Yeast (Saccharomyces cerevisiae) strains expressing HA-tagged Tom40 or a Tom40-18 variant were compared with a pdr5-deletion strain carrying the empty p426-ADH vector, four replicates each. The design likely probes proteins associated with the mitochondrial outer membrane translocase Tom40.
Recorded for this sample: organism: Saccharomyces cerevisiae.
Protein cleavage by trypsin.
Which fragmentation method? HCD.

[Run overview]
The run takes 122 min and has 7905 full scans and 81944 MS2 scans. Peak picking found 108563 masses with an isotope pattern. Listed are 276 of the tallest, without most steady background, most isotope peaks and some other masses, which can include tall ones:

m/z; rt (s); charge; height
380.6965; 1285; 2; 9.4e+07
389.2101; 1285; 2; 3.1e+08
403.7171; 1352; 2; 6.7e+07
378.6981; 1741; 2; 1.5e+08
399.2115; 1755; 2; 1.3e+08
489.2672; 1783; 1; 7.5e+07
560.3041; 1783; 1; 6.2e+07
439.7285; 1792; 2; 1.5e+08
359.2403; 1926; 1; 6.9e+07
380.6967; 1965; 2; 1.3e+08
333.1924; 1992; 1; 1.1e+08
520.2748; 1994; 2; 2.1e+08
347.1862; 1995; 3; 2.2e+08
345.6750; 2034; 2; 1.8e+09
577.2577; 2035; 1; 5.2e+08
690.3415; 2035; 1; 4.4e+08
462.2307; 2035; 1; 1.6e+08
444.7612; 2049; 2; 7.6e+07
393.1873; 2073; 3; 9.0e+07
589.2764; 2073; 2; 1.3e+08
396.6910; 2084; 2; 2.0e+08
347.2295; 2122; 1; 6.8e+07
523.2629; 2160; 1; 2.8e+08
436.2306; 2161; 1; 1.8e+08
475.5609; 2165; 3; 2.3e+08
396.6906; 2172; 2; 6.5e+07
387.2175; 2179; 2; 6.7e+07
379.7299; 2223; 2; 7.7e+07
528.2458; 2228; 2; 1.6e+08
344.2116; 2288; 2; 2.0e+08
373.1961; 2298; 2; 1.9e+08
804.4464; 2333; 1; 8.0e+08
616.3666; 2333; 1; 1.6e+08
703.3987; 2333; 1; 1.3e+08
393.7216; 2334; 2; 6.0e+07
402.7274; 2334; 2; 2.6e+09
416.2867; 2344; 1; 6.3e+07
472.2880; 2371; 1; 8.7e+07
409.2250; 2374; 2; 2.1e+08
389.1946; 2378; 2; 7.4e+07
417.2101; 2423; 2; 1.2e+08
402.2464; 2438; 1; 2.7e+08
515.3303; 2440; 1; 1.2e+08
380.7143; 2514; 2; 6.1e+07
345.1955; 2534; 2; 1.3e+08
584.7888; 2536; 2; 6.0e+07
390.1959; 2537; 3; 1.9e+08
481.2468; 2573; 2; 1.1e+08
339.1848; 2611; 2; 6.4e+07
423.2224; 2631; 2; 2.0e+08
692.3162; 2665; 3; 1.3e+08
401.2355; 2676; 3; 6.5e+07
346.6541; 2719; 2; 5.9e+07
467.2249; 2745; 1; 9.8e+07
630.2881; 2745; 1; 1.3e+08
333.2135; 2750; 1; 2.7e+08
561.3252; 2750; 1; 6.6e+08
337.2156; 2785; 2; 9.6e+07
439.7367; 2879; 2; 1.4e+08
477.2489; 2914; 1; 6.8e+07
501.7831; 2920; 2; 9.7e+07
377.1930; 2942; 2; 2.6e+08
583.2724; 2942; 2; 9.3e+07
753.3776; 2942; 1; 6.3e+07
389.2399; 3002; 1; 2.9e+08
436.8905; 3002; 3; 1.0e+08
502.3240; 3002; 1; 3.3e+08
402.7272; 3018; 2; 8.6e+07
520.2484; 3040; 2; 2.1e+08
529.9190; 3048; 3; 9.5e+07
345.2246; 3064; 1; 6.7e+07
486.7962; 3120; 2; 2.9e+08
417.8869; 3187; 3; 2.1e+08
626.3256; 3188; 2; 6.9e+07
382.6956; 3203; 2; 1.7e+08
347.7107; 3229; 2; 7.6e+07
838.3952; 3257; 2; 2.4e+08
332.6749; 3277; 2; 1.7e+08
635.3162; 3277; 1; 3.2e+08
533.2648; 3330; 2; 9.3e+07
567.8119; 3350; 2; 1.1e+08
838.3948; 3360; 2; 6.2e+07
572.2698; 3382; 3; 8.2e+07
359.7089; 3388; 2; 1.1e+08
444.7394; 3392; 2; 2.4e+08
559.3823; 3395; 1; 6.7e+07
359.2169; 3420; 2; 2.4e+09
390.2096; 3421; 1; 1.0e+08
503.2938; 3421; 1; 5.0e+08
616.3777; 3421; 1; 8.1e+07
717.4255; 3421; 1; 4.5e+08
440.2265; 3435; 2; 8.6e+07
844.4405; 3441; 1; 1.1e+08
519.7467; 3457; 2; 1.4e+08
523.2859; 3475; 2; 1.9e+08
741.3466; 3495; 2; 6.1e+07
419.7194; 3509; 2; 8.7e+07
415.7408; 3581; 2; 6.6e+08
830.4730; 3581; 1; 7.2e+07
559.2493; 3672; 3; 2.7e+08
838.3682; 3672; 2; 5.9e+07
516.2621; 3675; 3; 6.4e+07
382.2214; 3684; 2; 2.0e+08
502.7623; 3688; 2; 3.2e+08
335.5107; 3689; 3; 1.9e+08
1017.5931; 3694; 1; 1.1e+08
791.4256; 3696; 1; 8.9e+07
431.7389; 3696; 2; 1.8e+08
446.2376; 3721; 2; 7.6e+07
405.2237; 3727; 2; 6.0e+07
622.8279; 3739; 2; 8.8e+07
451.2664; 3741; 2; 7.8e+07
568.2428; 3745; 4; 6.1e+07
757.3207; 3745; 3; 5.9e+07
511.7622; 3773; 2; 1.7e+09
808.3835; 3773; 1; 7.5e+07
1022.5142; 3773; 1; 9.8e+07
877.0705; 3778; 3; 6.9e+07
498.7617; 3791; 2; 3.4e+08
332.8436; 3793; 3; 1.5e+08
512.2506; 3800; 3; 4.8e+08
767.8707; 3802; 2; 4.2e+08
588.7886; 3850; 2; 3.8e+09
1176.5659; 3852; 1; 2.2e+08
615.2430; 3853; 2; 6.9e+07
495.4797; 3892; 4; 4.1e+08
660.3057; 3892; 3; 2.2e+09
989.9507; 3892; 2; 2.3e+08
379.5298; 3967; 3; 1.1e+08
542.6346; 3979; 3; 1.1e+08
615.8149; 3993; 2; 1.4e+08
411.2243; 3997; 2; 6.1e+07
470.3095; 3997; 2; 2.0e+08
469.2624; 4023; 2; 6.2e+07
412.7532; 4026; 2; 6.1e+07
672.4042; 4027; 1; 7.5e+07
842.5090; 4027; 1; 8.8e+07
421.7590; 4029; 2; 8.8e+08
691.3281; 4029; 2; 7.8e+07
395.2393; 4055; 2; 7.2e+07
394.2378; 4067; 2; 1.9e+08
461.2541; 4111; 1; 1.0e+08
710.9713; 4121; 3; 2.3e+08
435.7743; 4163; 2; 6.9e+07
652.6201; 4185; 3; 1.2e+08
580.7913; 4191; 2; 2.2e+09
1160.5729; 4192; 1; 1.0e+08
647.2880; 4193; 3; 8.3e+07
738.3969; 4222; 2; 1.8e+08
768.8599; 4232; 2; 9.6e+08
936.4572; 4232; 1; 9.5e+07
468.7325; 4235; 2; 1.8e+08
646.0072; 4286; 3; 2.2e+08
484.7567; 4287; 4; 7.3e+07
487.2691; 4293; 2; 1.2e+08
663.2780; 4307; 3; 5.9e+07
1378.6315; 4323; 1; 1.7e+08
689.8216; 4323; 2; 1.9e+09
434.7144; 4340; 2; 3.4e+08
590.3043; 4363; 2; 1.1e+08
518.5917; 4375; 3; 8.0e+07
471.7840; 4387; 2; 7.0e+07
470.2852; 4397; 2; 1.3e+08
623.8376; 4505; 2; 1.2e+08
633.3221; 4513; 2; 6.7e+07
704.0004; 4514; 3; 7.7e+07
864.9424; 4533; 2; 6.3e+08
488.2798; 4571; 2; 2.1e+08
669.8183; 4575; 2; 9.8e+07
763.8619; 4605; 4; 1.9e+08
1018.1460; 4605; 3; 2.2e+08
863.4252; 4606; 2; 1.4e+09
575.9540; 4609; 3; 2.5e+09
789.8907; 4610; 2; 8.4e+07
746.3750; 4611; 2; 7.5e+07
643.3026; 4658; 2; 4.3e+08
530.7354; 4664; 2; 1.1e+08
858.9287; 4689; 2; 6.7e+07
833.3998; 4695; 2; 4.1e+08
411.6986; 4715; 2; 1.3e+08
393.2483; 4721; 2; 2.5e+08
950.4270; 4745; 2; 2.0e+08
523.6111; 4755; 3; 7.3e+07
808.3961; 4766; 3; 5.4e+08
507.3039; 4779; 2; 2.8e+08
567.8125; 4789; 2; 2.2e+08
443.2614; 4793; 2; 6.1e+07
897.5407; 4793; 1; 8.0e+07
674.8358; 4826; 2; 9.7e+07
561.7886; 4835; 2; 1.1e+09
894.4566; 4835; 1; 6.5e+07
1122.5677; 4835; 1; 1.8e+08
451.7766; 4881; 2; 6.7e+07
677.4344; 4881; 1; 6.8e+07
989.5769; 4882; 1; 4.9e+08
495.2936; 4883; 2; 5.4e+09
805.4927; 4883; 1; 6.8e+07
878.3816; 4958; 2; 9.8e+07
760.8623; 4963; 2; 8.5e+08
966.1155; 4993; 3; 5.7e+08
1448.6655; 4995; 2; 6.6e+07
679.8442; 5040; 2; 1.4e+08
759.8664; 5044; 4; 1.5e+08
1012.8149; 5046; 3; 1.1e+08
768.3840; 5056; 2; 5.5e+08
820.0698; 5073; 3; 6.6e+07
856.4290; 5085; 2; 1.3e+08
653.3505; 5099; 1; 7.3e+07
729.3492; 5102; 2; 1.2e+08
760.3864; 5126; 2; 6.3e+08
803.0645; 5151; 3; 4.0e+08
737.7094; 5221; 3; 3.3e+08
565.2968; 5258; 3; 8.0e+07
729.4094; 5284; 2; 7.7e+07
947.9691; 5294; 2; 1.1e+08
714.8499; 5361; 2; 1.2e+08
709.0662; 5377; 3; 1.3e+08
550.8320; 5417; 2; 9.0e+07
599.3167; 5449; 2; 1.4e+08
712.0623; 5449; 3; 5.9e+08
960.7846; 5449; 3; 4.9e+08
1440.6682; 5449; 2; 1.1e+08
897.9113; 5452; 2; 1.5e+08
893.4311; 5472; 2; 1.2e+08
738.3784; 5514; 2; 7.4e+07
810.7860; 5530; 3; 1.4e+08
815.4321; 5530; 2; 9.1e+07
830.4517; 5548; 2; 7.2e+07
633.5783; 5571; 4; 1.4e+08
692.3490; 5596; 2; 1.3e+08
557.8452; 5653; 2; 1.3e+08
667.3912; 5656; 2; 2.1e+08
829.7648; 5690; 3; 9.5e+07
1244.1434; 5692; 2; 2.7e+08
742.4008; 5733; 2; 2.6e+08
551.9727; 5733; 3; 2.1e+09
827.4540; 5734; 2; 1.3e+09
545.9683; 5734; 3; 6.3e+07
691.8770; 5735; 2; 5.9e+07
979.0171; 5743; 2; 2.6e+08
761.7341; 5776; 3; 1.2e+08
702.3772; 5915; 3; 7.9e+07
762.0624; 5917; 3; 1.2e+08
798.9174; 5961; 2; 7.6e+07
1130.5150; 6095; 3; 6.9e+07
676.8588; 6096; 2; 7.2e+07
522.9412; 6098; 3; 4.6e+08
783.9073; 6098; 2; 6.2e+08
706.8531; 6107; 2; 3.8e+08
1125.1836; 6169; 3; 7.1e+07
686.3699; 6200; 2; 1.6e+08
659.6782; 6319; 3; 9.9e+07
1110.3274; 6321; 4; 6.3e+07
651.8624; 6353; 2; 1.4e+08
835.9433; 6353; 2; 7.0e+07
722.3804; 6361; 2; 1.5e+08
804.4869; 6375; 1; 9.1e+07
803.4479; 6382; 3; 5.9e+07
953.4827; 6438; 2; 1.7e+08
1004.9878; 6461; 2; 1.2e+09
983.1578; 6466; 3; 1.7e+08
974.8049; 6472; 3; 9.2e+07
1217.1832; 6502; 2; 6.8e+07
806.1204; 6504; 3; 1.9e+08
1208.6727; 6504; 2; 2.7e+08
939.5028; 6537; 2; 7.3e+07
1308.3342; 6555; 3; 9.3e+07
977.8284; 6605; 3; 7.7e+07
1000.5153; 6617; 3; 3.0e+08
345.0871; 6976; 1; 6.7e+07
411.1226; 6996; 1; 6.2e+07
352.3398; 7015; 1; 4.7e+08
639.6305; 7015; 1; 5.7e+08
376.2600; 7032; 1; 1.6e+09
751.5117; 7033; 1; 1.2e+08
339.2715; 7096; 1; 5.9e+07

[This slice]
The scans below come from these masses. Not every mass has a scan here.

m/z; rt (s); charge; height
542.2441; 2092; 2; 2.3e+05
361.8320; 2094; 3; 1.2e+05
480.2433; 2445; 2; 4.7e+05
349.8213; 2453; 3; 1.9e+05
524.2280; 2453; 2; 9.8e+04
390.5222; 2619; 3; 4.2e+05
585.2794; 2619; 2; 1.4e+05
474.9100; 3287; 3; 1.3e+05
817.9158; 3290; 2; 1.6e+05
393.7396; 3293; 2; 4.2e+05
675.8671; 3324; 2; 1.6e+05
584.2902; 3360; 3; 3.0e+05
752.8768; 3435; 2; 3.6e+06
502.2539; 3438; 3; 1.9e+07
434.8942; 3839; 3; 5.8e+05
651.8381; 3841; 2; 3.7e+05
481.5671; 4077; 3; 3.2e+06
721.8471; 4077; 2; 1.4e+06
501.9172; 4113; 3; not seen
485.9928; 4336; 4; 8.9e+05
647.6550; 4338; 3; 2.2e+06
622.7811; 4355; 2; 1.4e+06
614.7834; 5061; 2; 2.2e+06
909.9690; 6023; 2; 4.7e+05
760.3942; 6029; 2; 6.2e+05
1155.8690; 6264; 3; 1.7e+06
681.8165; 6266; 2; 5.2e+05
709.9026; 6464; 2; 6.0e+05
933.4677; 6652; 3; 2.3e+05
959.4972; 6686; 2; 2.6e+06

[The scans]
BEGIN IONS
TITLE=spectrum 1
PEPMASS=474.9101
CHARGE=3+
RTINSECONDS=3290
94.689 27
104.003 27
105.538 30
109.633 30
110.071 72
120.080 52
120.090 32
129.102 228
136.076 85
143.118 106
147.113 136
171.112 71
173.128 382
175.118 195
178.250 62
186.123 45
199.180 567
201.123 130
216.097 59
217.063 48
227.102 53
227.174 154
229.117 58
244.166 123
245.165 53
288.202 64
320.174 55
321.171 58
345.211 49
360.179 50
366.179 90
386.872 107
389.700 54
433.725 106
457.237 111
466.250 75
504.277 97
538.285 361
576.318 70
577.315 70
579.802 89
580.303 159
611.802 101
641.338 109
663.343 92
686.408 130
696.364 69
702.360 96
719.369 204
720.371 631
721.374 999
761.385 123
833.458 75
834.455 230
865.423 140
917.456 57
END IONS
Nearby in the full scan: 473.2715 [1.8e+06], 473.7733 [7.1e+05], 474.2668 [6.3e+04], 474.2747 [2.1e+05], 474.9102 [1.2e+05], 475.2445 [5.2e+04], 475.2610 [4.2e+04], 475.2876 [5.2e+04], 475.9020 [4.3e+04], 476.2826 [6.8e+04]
Call: SIM(ox)PLSHHESIR
Est. probability: 0.99
Ions assigned: 110.071 is Imm-H; 173.128 is a2; 175.118 is y1; 201.123 is b2; 288.202 is y2; 321.171 is y5++; 389.700 is y6++; 504.277 is y4; 538.285 is y9++; 579.802 is y10-CH4SO++; 611.802 is y10++; 641.338 is y5; 865.423 is y7

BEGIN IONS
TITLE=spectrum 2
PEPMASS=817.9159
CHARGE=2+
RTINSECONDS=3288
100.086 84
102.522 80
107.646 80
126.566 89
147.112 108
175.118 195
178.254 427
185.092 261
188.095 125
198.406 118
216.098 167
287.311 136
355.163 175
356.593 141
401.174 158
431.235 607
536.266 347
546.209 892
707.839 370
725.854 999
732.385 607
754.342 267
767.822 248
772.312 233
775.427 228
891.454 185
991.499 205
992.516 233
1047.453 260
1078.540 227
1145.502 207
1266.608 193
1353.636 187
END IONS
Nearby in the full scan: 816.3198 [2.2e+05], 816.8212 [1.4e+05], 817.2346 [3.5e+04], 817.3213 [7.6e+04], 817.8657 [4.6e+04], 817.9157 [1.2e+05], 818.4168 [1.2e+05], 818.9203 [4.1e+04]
Call: ALPSSTSTSAPVSSTNK
Est. probability: 0.99
Ions assigned: 147.112 is y1; 536.266 is y5; 725.854 is y15++; 732.385 is y7; 991.499 is y10; 1078.540 is y11; 1266.608 is y13; 1353.636 is y14

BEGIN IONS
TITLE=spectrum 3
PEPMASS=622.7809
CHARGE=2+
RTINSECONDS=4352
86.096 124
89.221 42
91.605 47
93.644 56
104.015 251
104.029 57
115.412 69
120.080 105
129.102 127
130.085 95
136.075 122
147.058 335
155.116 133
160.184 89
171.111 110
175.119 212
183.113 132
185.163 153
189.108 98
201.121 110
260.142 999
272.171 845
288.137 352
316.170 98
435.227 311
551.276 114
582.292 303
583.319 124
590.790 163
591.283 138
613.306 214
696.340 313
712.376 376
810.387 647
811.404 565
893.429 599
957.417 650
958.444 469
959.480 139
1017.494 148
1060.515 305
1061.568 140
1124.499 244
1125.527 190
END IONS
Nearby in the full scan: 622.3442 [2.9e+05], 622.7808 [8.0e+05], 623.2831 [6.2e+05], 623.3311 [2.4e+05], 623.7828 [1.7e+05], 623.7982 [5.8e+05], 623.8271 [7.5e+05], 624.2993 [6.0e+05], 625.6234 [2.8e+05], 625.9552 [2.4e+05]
Call: C[+71.0371]LM[+15.9949]NNFYPR
Est. probability: 0.90
Ions assigned: 86.096 is Imm-L/I; 120.080 is Imm-F; 136.075 is Imm-Y; 147.058 is a1; 175.119 is y1; 260.142 is a2; 272.171 is y2; 288.137 is b2; 435.227 is y3; 582.292 is y4; 696.340 is y5; 810.387 is y6; 957.417 is y7

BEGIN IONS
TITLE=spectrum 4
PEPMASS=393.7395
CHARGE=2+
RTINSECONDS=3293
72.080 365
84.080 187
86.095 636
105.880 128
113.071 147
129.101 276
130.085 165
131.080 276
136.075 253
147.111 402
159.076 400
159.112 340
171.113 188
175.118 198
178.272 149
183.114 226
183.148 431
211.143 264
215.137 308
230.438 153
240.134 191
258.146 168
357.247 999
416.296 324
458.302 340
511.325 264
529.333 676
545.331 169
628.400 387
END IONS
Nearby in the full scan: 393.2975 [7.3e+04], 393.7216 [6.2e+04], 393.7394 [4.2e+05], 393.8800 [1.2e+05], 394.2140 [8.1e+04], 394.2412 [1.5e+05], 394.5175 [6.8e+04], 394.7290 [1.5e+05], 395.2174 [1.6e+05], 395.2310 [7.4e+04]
Call: ASVATPLK
Est. probability: 0.99
Ions assigned: 72.080 is Imm-V; 84.080 is Imm-K-NH3; 86.095 is Imm-L/I; 129.101 is y1-H2O; 130.085 is y1-NH3; 131.080 is a2; 147.111 is y1; 159.076 is b2; 171.113 is int VA; 183.148 is int PL-CO; 211.143 is int PL; 240.134 is b3-H2O; 258.146 is b3; 357.247 is y3; 458.302 is y4; 511.325 is y5-H2O; 529.333 is y5; 628.400 is y6

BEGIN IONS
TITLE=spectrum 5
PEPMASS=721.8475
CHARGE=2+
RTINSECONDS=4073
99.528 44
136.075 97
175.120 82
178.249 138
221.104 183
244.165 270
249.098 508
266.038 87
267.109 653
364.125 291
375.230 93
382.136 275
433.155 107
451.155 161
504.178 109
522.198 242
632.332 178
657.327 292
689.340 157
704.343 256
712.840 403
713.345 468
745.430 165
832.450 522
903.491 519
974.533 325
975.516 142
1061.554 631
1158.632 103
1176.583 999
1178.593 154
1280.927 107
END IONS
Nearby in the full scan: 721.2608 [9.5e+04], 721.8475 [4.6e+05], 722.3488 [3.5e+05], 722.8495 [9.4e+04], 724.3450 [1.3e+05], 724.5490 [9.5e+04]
Call: EHDSAASLEQSLR
Est. probability: 0.99
Ions assigned: 175.120 is y1; 249.098 is b2-H2O; 267.109 is b2; 364.125 is b3-H2O; 375.230 is y3; 382.136 is b3; 451.155 is b4-H2O; 522.198 is b5-H2O; 632.332 is y5; 657.327 is y12++; 712.840 is precursor-H2O++; 713.345 is precursor-NH3++; 745.430 is y6; 832.450 is y7; 903.491 is y8; 974.533 is y9; 1061.554 is y10; 1176.583 is y11

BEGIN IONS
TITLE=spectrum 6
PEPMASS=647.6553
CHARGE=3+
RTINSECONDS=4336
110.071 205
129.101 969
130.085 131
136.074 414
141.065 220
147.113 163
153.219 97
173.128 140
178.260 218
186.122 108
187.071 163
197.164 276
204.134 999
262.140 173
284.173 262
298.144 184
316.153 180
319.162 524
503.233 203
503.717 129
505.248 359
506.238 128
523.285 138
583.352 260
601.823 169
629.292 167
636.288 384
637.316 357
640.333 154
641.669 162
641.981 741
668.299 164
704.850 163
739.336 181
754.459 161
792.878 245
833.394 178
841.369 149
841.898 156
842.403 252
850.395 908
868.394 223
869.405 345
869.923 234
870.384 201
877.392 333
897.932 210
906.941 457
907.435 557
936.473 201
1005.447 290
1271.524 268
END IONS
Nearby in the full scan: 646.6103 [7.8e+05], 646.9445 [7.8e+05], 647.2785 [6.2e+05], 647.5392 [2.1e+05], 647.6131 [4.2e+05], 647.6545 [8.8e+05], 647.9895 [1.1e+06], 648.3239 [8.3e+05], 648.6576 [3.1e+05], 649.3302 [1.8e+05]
Call: KIDSIIHEHEAYWN(deam)GK
Est. probability: 0.99
Ions assigned: 110.071 is Imm-H; 129.101 is y1-H2O; 130.085 is y1-NH3; 136.074 is Imm-Y; 147.113 is y1; 204.134 is y2; 316.153 is int IDS; 319.162 is y3; 503.233 is y8++; 505.248 is y4; 601.823 is b10++; 636.288 is y10++; 641.981 is precursor-NH3+++; 668.299 is y5; 739.336 is y6; 792.878 is y13++; 841.369 is y14-H2O++; 850.395 is y14++; 868.394 is y7; 869.405 is b14++; 897.932 is b15++; 906.941 is y15++; 907.435 is y15++ isotope; 1005.447 is y8; 1271.524 is y10

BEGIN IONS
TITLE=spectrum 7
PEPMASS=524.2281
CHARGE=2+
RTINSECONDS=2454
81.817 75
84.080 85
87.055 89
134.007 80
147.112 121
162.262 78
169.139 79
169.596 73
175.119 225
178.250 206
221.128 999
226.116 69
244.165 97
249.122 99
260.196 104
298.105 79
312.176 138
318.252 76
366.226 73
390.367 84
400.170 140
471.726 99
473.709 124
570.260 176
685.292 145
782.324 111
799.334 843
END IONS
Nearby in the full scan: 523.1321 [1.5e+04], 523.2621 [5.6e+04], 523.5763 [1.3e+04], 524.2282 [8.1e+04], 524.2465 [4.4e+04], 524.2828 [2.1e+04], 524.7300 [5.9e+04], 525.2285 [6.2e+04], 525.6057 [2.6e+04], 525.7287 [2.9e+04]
Call: TFNDEEHR
Est. probability: 0.99
Ions assigned: 87.055 is Imm-N; 175.119 is y1; 221.128 is a2; 249.122 is b2; 312.176 is y2; 400.170 is y6++; 473.709 is y7++; 570.260 is y4; 685.292 is y5; 799.334 is y6

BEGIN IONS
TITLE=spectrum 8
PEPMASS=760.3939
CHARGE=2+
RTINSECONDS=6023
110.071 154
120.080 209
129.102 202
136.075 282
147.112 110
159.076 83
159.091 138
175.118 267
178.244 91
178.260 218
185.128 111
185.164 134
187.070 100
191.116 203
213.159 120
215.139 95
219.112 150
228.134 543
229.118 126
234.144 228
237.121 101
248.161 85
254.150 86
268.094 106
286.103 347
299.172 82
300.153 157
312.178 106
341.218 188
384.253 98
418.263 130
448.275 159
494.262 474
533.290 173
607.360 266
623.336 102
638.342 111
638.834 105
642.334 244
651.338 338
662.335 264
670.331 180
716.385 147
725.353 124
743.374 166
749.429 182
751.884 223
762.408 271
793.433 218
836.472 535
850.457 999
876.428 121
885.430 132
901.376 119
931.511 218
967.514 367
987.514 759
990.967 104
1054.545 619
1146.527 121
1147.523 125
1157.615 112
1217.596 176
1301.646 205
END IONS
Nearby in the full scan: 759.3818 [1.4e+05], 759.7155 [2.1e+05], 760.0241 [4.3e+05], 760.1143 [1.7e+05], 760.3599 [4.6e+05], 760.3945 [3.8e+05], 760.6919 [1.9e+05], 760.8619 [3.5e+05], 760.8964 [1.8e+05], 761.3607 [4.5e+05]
Call: AFGSGLHGWAFTIR
Est. probability: 0.99
Ions assigned: 110.071 is Imm-H; 120.080 is Imm-F; 159.091 is Imm-W; 175.118 is y1; 191.116 is a2; 219.112 is b2; 494.262 is y8++; 607.360 is y5; 642.334 is y12-H2O++; 651.338 is y12++; 670.331 is b7; 751.884 is precursor-NH3++; 793.433 is y6; 850.457 is y7; 987.514 is y8; 1157.615 is y10

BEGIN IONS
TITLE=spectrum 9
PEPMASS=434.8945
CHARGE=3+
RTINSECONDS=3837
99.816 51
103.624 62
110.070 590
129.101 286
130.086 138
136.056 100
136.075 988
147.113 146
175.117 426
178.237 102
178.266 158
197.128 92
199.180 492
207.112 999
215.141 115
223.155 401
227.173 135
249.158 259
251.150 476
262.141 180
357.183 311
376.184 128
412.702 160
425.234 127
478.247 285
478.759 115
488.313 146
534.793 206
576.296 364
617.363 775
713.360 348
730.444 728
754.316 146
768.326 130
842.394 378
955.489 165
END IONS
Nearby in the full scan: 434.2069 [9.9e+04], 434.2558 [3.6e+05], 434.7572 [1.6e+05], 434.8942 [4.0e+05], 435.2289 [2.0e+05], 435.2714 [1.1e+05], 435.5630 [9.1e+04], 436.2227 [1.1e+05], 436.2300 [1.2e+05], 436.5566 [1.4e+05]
Call: AYIIEHSINDK
Est. probability: 0.99
Ions assigned: 110.070 is Imm-H; 130.086 is y1-NH3; 136.075 is Imm-Y; 147.113 is y1; 207.112 is a2; 262.141 is y2; 357.183 is y6++; 376.184 is y3; 412.702 is y7-H2O++; 478.247 is y8++; 534.793 is y9++; 576.296 is y5; 713.360 is y6; 842.394 is y7; 955.489 is y8

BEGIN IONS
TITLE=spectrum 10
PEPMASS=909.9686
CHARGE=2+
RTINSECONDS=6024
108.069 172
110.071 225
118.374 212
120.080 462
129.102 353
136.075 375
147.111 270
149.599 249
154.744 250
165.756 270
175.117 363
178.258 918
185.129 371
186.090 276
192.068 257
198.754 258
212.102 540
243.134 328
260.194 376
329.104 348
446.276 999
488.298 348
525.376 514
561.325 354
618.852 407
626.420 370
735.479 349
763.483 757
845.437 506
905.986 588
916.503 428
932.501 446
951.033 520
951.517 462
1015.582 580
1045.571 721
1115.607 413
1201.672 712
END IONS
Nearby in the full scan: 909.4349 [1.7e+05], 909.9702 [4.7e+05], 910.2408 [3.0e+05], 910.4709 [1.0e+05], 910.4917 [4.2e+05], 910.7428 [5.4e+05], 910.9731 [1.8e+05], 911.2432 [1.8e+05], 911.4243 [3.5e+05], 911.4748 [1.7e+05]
Call: LASQM(ox)QEVEEIVWLK
Est. probability: 0.90
Ions assigned: 129.102 is y1-H2O; 147.111 is y1; 185.129 is b2; 260.194 is y2; 446.276 is y3; 916.503 is y7; 1015.582 is y8

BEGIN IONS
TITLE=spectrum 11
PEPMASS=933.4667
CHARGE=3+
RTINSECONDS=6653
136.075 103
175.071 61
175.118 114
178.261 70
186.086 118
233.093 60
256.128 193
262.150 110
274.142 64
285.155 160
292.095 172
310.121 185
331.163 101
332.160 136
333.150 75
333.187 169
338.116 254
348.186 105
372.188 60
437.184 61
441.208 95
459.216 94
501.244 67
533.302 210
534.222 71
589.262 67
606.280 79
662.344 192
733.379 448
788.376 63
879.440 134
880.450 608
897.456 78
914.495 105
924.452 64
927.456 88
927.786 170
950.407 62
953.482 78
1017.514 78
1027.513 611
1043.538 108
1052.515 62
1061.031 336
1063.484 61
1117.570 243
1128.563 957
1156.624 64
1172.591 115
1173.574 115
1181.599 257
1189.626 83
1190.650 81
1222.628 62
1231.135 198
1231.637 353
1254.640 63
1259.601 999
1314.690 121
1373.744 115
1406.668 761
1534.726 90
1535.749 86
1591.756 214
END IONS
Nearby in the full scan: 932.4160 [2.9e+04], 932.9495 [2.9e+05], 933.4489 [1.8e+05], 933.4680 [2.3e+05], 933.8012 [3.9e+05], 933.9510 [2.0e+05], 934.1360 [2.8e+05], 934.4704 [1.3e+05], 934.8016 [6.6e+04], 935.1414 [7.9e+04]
Call: unidentified

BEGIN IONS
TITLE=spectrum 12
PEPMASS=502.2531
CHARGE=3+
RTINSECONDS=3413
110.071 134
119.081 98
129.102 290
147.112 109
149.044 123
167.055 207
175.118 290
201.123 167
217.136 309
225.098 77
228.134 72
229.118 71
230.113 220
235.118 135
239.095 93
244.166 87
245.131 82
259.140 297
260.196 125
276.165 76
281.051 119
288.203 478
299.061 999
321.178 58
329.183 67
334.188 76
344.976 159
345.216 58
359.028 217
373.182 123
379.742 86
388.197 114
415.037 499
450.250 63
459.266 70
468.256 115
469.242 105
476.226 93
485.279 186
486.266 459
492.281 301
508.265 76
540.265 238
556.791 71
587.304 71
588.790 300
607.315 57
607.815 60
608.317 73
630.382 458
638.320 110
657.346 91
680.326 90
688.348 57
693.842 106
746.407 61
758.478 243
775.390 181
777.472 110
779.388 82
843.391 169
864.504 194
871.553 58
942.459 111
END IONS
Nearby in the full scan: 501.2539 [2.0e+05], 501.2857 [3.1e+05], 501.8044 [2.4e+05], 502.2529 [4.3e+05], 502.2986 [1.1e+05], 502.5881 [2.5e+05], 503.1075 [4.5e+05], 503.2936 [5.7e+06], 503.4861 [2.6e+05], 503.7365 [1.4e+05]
Call: TQVPHVYTM(ox)SPTK
Est. probability: 0.99
Ions assigned: 110.071 is Imm-H; 129.102 is y1-H2O; 147.112 is y1; 230.113 is b2; 329.183 is b3; 345.216 is y3; 508.265 is y9-CH4SO++; 540.265 is y9++; 556.791 is y10-CH4SO++; 588.790 is y10++; 638.320 is y11++; 680.326 is y6; 693.842 is y12-NH3++; 779.388 is y7-CH4SO; 843.391 is y7; 942.459 is y8

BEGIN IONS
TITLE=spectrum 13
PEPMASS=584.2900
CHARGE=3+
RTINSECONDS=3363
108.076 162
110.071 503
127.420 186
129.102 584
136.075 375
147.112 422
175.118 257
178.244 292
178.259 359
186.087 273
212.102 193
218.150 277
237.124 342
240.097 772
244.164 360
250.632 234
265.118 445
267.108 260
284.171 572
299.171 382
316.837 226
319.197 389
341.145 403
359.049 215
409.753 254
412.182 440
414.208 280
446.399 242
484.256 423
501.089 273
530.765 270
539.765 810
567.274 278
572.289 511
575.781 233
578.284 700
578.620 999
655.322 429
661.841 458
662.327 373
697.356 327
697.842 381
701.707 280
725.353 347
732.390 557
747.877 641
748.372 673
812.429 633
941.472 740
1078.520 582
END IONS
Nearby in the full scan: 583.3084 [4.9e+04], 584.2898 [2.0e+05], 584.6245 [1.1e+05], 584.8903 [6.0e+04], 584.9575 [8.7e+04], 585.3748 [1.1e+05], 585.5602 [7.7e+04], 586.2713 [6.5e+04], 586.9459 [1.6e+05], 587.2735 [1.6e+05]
Call: QQTAMIHESLQAEHK
Est. probability: 0.99
Ions assigned: 110.071 is Imm-H; 129.102 is y1-H2O; 147.112 is y1; 240.097 is b2-NH3; 267.108 is int HE; 284.171 is y2; 341.145 is b3-NH3; 412.182 is b4-NH3; 484.256 is y4; 530.765 is y9-H2O++; 539.765 is y9++; 578.284 is precursor-H2O+++; 578.620 is precursor-NH3+++; 655.322 is b6-H2O; 661.841 is y11++; 697.356 is y12++; 725.353 is b13-H2O++; 747.877 is y13++; 748.372 is y13++ isotope; 812.429 is y7; 941.472 is y8; 1078.520 is y9

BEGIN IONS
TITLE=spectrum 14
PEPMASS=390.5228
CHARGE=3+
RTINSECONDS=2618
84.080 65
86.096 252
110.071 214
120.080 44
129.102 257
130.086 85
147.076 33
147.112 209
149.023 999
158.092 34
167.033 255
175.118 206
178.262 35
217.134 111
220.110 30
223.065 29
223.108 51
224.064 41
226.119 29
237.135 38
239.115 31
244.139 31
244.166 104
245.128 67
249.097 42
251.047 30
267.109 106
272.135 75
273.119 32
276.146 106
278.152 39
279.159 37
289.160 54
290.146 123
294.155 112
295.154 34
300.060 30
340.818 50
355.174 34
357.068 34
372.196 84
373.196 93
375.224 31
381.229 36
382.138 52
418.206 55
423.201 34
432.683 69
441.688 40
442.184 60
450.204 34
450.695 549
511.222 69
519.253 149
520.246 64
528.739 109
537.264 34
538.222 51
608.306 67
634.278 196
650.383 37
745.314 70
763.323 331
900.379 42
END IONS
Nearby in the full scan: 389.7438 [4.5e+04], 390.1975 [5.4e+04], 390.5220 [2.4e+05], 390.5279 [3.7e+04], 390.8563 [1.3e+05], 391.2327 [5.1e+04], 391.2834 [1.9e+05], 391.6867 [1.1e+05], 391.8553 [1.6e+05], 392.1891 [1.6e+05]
Call: LGVHEDTQN(deam)R
Est. probability: 0.95
Competing matches: LGVHEDTQ(deam)NR (prob. 0.05)
The fragments leave the site open.
Ions assigned (first sequence): 86.096 is Imm-L/I; 110.071 is Imm-H; 158.092 is y1-NH3; 175.118 is y1; 272.135 is y2-H2O; 273.119 is y2-NH3; 290.146 is y2; 294.155 is int GVH; 382.138 is int HED; 418.206 is y3; 423.201 is int GVHE; 441.688 is y7-H2O++; 442.184 is y7-NH3++; 450.695 is y7++; 519.253 is y4; 528.739 is y9++; 634.278 is y5; 745.314 is y6-H2O; 763.323 is y6; 900.379 is y7

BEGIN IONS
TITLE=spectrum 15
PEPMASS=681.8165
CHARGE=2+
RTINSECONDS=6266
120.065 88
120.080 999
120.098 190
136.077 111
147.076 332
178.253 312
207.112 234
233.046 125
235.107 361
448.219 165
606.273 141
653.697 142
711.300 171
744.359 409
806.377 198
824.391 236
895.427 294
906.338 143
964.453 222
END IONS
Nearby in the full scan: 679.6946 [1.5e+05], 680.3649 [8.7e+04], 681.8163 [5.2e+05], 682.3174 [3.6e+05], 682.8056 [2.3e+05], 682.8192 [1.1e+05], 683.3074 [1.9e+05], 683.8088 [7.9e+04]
Call: SFIEM(ox)SLASSFAG
Est. probability: 0.90
Ions assigned: 120.080 is Imm-F; 147.076 is y2; 207.112 is a2; 235.107 is b2; 711.300 is b6; 806.377 is b7-H2O; 824.391 is b7; 895.427 is b8

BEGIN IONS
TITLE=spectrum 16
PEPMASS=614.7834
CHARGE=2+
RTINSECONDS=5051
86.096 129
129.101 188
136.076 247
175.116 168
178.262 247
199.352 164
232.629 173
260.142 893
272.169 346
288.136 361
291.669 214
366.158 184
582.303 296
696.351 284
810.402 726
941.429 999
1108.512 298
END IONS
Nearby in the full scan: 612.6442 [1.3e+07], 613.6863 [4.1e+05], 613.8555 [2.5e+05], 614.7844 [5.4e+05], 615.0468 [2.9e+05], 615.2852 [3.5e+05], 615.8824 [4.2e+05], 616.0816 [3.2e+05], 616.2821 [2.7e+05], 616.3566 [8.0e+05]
Relative to scan 3, the neutral mass is about 15.99 Da lighter. Recurring here: scan 3's b2, y1, y2, y4, y5 and y6. Shifted by that mass: scan 3's y7 to 941.429.
Call: C[+71.0371]LMNNFYPR
Est. probability: 0.90
Ions assigned: 86.096 is Imm-L/I; 136.076 is Imm-Y; 175.116 is y1; 260.142 is a2; 272.169 is y2; 288.136 is b2; 582.303 is y4; 696.351 is y5; 810.402 is y6; 941.429 is y7

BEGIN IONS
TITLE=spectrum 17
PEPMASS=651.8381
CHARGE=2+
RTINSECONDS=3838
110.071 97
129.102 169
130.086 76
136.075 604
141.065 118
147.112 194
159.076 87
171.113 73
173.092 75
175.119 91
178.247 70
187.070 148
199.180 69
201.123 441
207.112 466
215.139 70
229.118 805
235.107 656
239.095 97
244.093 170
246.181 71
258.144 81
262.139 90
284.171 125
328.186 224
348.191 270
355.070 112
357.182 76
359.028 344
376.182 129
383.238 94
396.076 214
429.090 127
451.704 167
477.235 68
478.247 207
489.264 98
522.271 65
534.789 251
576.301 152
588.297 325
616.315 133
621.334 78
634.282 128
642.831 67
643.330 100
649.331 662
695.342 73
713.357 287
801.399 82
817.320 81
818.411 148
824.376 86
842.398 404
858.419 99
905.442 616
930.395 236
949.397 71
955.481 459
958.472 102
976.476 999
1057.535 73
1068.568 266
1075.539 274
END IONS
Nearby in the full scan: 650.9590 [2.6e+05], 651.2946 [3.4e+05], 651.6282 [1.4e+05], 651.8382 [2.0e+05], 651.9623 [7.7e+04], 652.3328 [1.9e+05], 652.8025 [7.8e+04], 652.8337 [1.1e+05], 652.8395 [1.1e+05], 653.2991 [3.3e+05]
The same neutral mass as scan 9, at another charge and at about the same time. The peaks in common include scan 9's y3, y5, y6, y6++, y7, y8, y8++ and y9++.
Call: AYIIEHSINDK
Est. probability: 0.99
Ions assigned: 110.071 is Imm-H; 129.102 is y1-H2O; 130.086 is y1-NH3; 136.075 is Imm-Y; 147.112 is y1; 207.112 is a2; 235.107 is b2; 262.139 is y2; 348.191 is b3; 357.182 is y6++; 376.182 is y3; 478.247 is y8++; 489.264 is y4; 534.789 is y9++; 576.301 is y5; 616.315 is y10++; 642.831 is precursor-H2O++; 643.330 is precursor-NH3++; 695.342 is y6-H2O; 713.357 is y6; 842.398 is y7; 955.481 is y8; 1068.568 is y9

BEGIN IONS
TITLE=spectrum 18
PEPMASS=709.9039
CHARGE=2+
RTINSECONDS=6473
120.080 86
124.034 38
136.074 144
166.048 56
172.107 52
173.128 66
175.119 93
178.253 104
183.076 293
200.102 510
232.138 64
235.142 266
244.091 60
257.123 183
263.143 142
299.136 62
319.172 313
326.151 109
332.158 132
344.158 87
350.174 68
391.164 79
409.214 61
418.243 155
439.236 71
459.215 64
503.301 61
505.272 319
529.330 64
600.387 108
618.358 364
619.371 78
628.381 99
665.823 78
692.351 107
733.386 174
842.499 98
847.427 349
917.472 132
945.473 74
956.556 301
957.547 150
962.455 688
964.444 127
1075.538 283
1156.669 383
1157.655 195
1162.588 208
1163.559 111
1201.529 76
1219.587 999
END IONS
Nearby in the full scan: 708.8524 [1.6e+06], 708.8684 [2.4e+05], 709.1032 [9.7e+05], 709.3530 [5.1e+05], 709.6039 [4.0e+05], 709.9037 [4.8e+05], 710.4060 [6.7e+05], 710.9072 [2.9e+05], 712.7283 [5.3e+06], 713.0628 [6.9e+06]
Call: YVSINEIAQLLR
Est. probability: 0.99
Ions assigned: 136.074 is Imm-Y; 175.119 is y1; 235.142 is a2; 263.143 is b2; 332.158 is b3-H2O; 350.174 is b3; 600.387 is y5; 619.371 is y11-H2O++; 628.381 is y11++; 842.499 is y7; 956.556 is y8; 1156.669 is y10

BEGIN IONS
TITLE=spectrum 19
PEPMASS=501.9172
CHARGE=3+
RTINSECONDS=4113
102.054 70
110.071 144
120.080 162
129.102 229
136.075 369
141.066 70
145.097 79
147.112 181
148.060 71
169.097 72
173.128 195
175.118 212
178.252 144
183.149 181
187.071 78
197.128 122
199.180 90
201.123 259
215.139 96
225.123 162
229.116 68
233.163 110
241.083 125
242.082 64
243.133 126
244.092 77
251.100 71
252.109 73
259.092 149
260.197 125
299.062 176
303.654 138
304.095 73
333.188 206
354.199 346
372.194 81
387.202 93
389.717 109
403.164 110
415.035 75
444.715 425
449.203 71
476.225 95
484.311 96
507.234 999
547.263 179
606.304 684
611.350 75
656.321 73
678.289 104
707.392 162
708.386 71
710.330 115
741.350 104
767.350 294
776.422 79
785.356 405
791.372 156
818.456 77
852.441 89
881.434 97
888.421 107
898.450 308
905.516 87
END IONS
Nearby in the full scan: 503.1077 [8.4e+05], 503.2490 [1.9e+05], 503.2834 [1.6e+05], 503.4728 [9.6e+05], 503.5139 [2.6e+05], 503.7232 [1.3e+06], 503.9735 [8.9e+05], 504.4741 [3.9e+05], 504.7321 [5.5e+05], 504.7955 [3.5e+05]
Call: EIGHGAYGIVC[+71.0371]SAR
Est. probability: 0.90
Ions assigned: 102.054 is a1; 110.071 is Imm-H; 136.075 is Imm-Y; 175.118 is y1; 215.139 is a2; 225.123 is b2-H2O; 243.133 is b2; 252.109 is int GHG; 303.654 is y5++; 333.188 is y3; 476.225 is b5-H2O; 507.234 is y4; 547.263 is b6-H2O; 606.304 is y5; 656.321 is b13-H2O++; 710.330 is b7-H2O; 767.350 is b8-H2O; 785.356 is b8; 898.450 is b9

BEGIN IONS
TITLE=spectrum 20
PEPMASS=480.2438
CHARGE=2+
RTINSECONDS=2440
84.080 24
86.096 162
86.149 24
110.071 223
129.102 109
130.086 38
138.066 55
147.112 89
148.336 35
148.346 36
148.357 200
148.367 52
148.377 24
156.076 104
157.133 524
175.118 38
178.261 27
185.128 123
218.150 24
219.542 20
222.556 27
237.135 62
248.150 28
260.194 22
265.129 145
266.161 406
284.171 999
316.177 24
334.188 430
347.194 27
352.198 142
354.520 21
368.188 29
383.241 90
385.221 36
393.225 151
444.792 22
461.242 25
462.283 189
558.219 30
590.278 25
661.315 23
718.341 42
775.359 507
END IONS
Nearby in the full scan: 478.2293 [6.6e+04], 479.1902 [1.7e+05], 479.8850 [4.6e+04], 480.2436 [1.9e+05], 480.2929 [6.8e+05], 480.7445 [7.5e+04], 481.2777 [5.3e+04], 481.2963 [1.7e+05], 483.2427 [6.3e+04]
Call: AIGGAENEAK
Est. probability: 0.99
Ions assigned: 84.080 is Imm-K-NH3; 86.096 is Imm-L/I; 129.102 is y1-H2O; 130.086 is y1-NH3; 147.112 is y1; 157.133 is a2; 185.128 is b2; 218.150 is y2; 347.194 is y3; 352.198 is b5-H2O; 461.242 is y4; 590.278 is y5; 661.315 is y6; 718.341 is y7; 775.359 is y8

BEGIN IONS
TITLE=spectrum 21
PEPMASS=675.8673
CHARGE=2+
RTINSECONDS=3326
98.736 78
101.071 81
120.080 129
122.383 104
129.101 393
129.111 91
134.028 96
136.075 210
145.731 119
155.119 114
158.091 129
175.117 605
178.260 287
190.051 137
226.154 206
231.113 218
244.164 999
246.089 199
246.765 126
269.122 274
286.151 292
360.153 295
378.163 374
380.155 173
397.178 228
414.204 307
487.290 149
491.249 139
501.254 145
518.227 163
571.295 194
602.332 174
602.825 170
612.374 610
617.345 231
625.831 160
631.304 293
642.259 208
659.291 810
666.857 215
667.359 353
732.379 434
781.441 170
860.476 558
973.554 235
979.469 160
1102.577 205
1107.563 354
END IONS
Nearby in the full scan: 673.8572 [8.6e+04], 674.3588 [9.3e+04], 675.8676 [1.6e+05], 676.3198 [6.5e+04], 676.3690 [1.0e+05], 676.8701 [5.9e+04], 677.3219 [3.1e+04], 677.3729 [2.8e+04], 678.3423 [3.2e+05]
Call: FTEIKDSASKPK
Est. probability: 0.99
Ions assigned: 120.080 is Imm-F; 129.101 is y1-H2O; 226.154 is y2-H2O; 231.113 is b2-H2O; 244.164 is y2; 360.153 is b3-H2O; 378.163 is b3; 487.290 is y9++; 491.249 is b4; 602.332 is y11++; 602.825 is b11++; 666.857 is precursor-H2O++; 667.359 is precursor-NH3++; 732.379 is y7; 860.476 is y8; 973.554 is y9; 979.469 is b9; 1107.563 is b10

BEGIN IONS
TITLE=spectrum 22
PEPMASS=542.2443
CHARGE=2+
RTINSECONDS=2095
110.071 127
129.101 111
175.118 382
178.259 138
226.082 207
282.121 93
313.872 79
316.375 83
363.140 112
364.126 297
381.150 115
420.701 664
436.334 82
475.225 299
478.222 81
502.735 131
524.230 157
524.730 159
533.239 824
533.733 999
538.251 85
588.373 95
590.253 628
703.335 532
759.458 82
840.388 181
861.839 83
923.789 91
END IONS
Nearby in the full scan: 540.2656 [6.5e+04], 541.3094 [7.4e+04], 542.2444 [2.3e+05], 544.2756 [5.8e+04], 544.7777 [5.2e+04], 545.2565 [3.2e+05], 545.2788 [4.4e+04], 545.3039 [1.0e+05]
Call: QDHIDNADR
Est. probability: 0.99
Ions assigned: 110.071 is Imm-H; 175.118 is y1; 226.082 is b2-H2O; 363.140 is b3-H2O; 364.126 is b3-NH3; 381.150 is b3; 420.701 is y7++; 475.225 is y4; 533.239 is precursor-H2O++; 533.733 is precursor-NH3++; 590.253 is y5; 703.335 is y6; 840.388 is y7

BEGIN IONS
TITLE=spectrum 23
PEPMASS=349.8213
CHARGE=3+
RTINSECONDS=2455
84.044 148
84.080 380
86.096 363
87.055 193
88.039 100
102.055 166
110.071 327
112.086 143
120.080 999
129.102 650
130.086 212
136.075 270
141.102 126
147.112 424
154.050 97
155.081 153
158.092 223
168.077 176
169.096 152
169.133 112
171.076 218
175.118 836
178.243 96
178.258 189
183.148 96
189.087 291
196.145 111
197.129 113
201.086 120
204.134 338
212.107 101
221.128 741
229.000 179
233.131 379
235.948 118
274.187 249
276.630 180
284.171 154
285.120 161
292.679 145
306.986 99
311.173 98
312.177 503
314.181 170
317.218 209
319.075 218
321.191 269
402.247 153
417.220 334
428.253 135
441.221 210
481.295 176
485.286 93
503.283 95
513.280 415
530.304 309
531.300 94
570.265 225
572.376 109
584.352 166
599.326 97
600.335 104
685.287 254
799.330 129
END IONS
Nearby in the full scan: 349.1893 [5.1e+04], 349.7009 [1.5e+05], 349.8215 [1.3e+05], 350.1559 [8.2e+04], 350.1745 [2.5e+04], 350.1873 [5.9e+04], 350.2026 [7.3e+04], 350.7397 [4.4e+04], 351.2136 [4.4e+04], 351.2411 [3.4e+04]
The same neutral mass as scan 7, in a different charge state and at about the same time. Recurring here: that scan's y1, y2, y4, y5 and y6.
Call: TFNDEEHR
Est. probability: 0.99
Ions assigned: 84.044 is Imm-E-H2O; 87.055 is Imm-N; 88.039 is Imm-D; 102.055 is Imm-E; 110.071 is Imm-H; 112.086 is Imm-R-NH3; 120.080 is Imm-F; 158.092 is y1-NH3; 175.118 is y1; 212.107 is y3-H2O++; 221.128 is a2; 276.630 is y4-H2O++; 312.177 is y2; 441.221 is y3; 570.265 is y4; 685.287 is y5; 799.330 is y6

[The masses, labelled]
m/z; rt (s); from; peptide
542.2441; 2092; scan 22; QDHIDNADR
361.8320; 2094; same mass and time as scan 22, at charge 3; QDHIDNADR
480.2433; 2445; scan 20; AIGGAENEAK
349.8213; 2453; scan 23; TFNDEEHR
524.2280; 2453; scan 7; TFNDEEHR
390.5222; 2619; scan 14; LGVHEDTQN(deam)R (site uncertain)
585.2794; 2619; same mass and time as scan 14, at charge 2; LGVHEDTQN(deam)R (site uncertain)
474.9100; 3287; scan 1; SIM(ox)PLSHHESIR
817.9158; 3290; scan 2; ALPSSTSTSAPVSSTNK
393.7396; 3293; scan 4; ASVATPLK
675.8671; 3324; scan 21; FTEIKDSASKPK
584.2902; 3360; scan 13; QQTAMIHESLQAEHK
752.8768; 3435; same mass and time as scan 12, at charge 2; TQVPHVYTM(ox)SPTK
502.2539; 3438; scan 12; TQVPHVYTM(ox)SPTK
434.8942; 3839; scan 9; AYIIEHSINDK
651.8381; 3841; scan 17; AYIIEHSINDK
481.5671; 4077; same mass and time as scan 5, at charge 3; EHDSAASLEQSLR
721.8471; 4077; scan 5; EHDSAASLEQSLR
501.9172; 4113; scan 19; EIGHGAYGIVC[+71.0371]SAR
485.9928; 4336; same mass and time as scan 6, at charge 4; KIDSIIHEHEAYWN(deam)GK
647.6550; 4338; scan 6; KIDSIIHEHEAYWN(deam)GK
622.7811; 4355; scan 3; C[+71.0371]LM[+15.9949]NNFYPR
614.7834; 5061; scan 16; C[+71.0371]LMNNFYPR
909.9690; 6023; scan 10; LASQM(ox)QEVEEIVWLK
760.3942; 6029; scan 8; AFGSGLHGWAFTIR
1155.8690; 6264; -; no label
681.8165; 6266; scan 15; SFIEM(ox)SLASSFAG
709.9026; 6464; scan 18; YVSINEIAQLLR
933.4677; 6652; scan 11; no label
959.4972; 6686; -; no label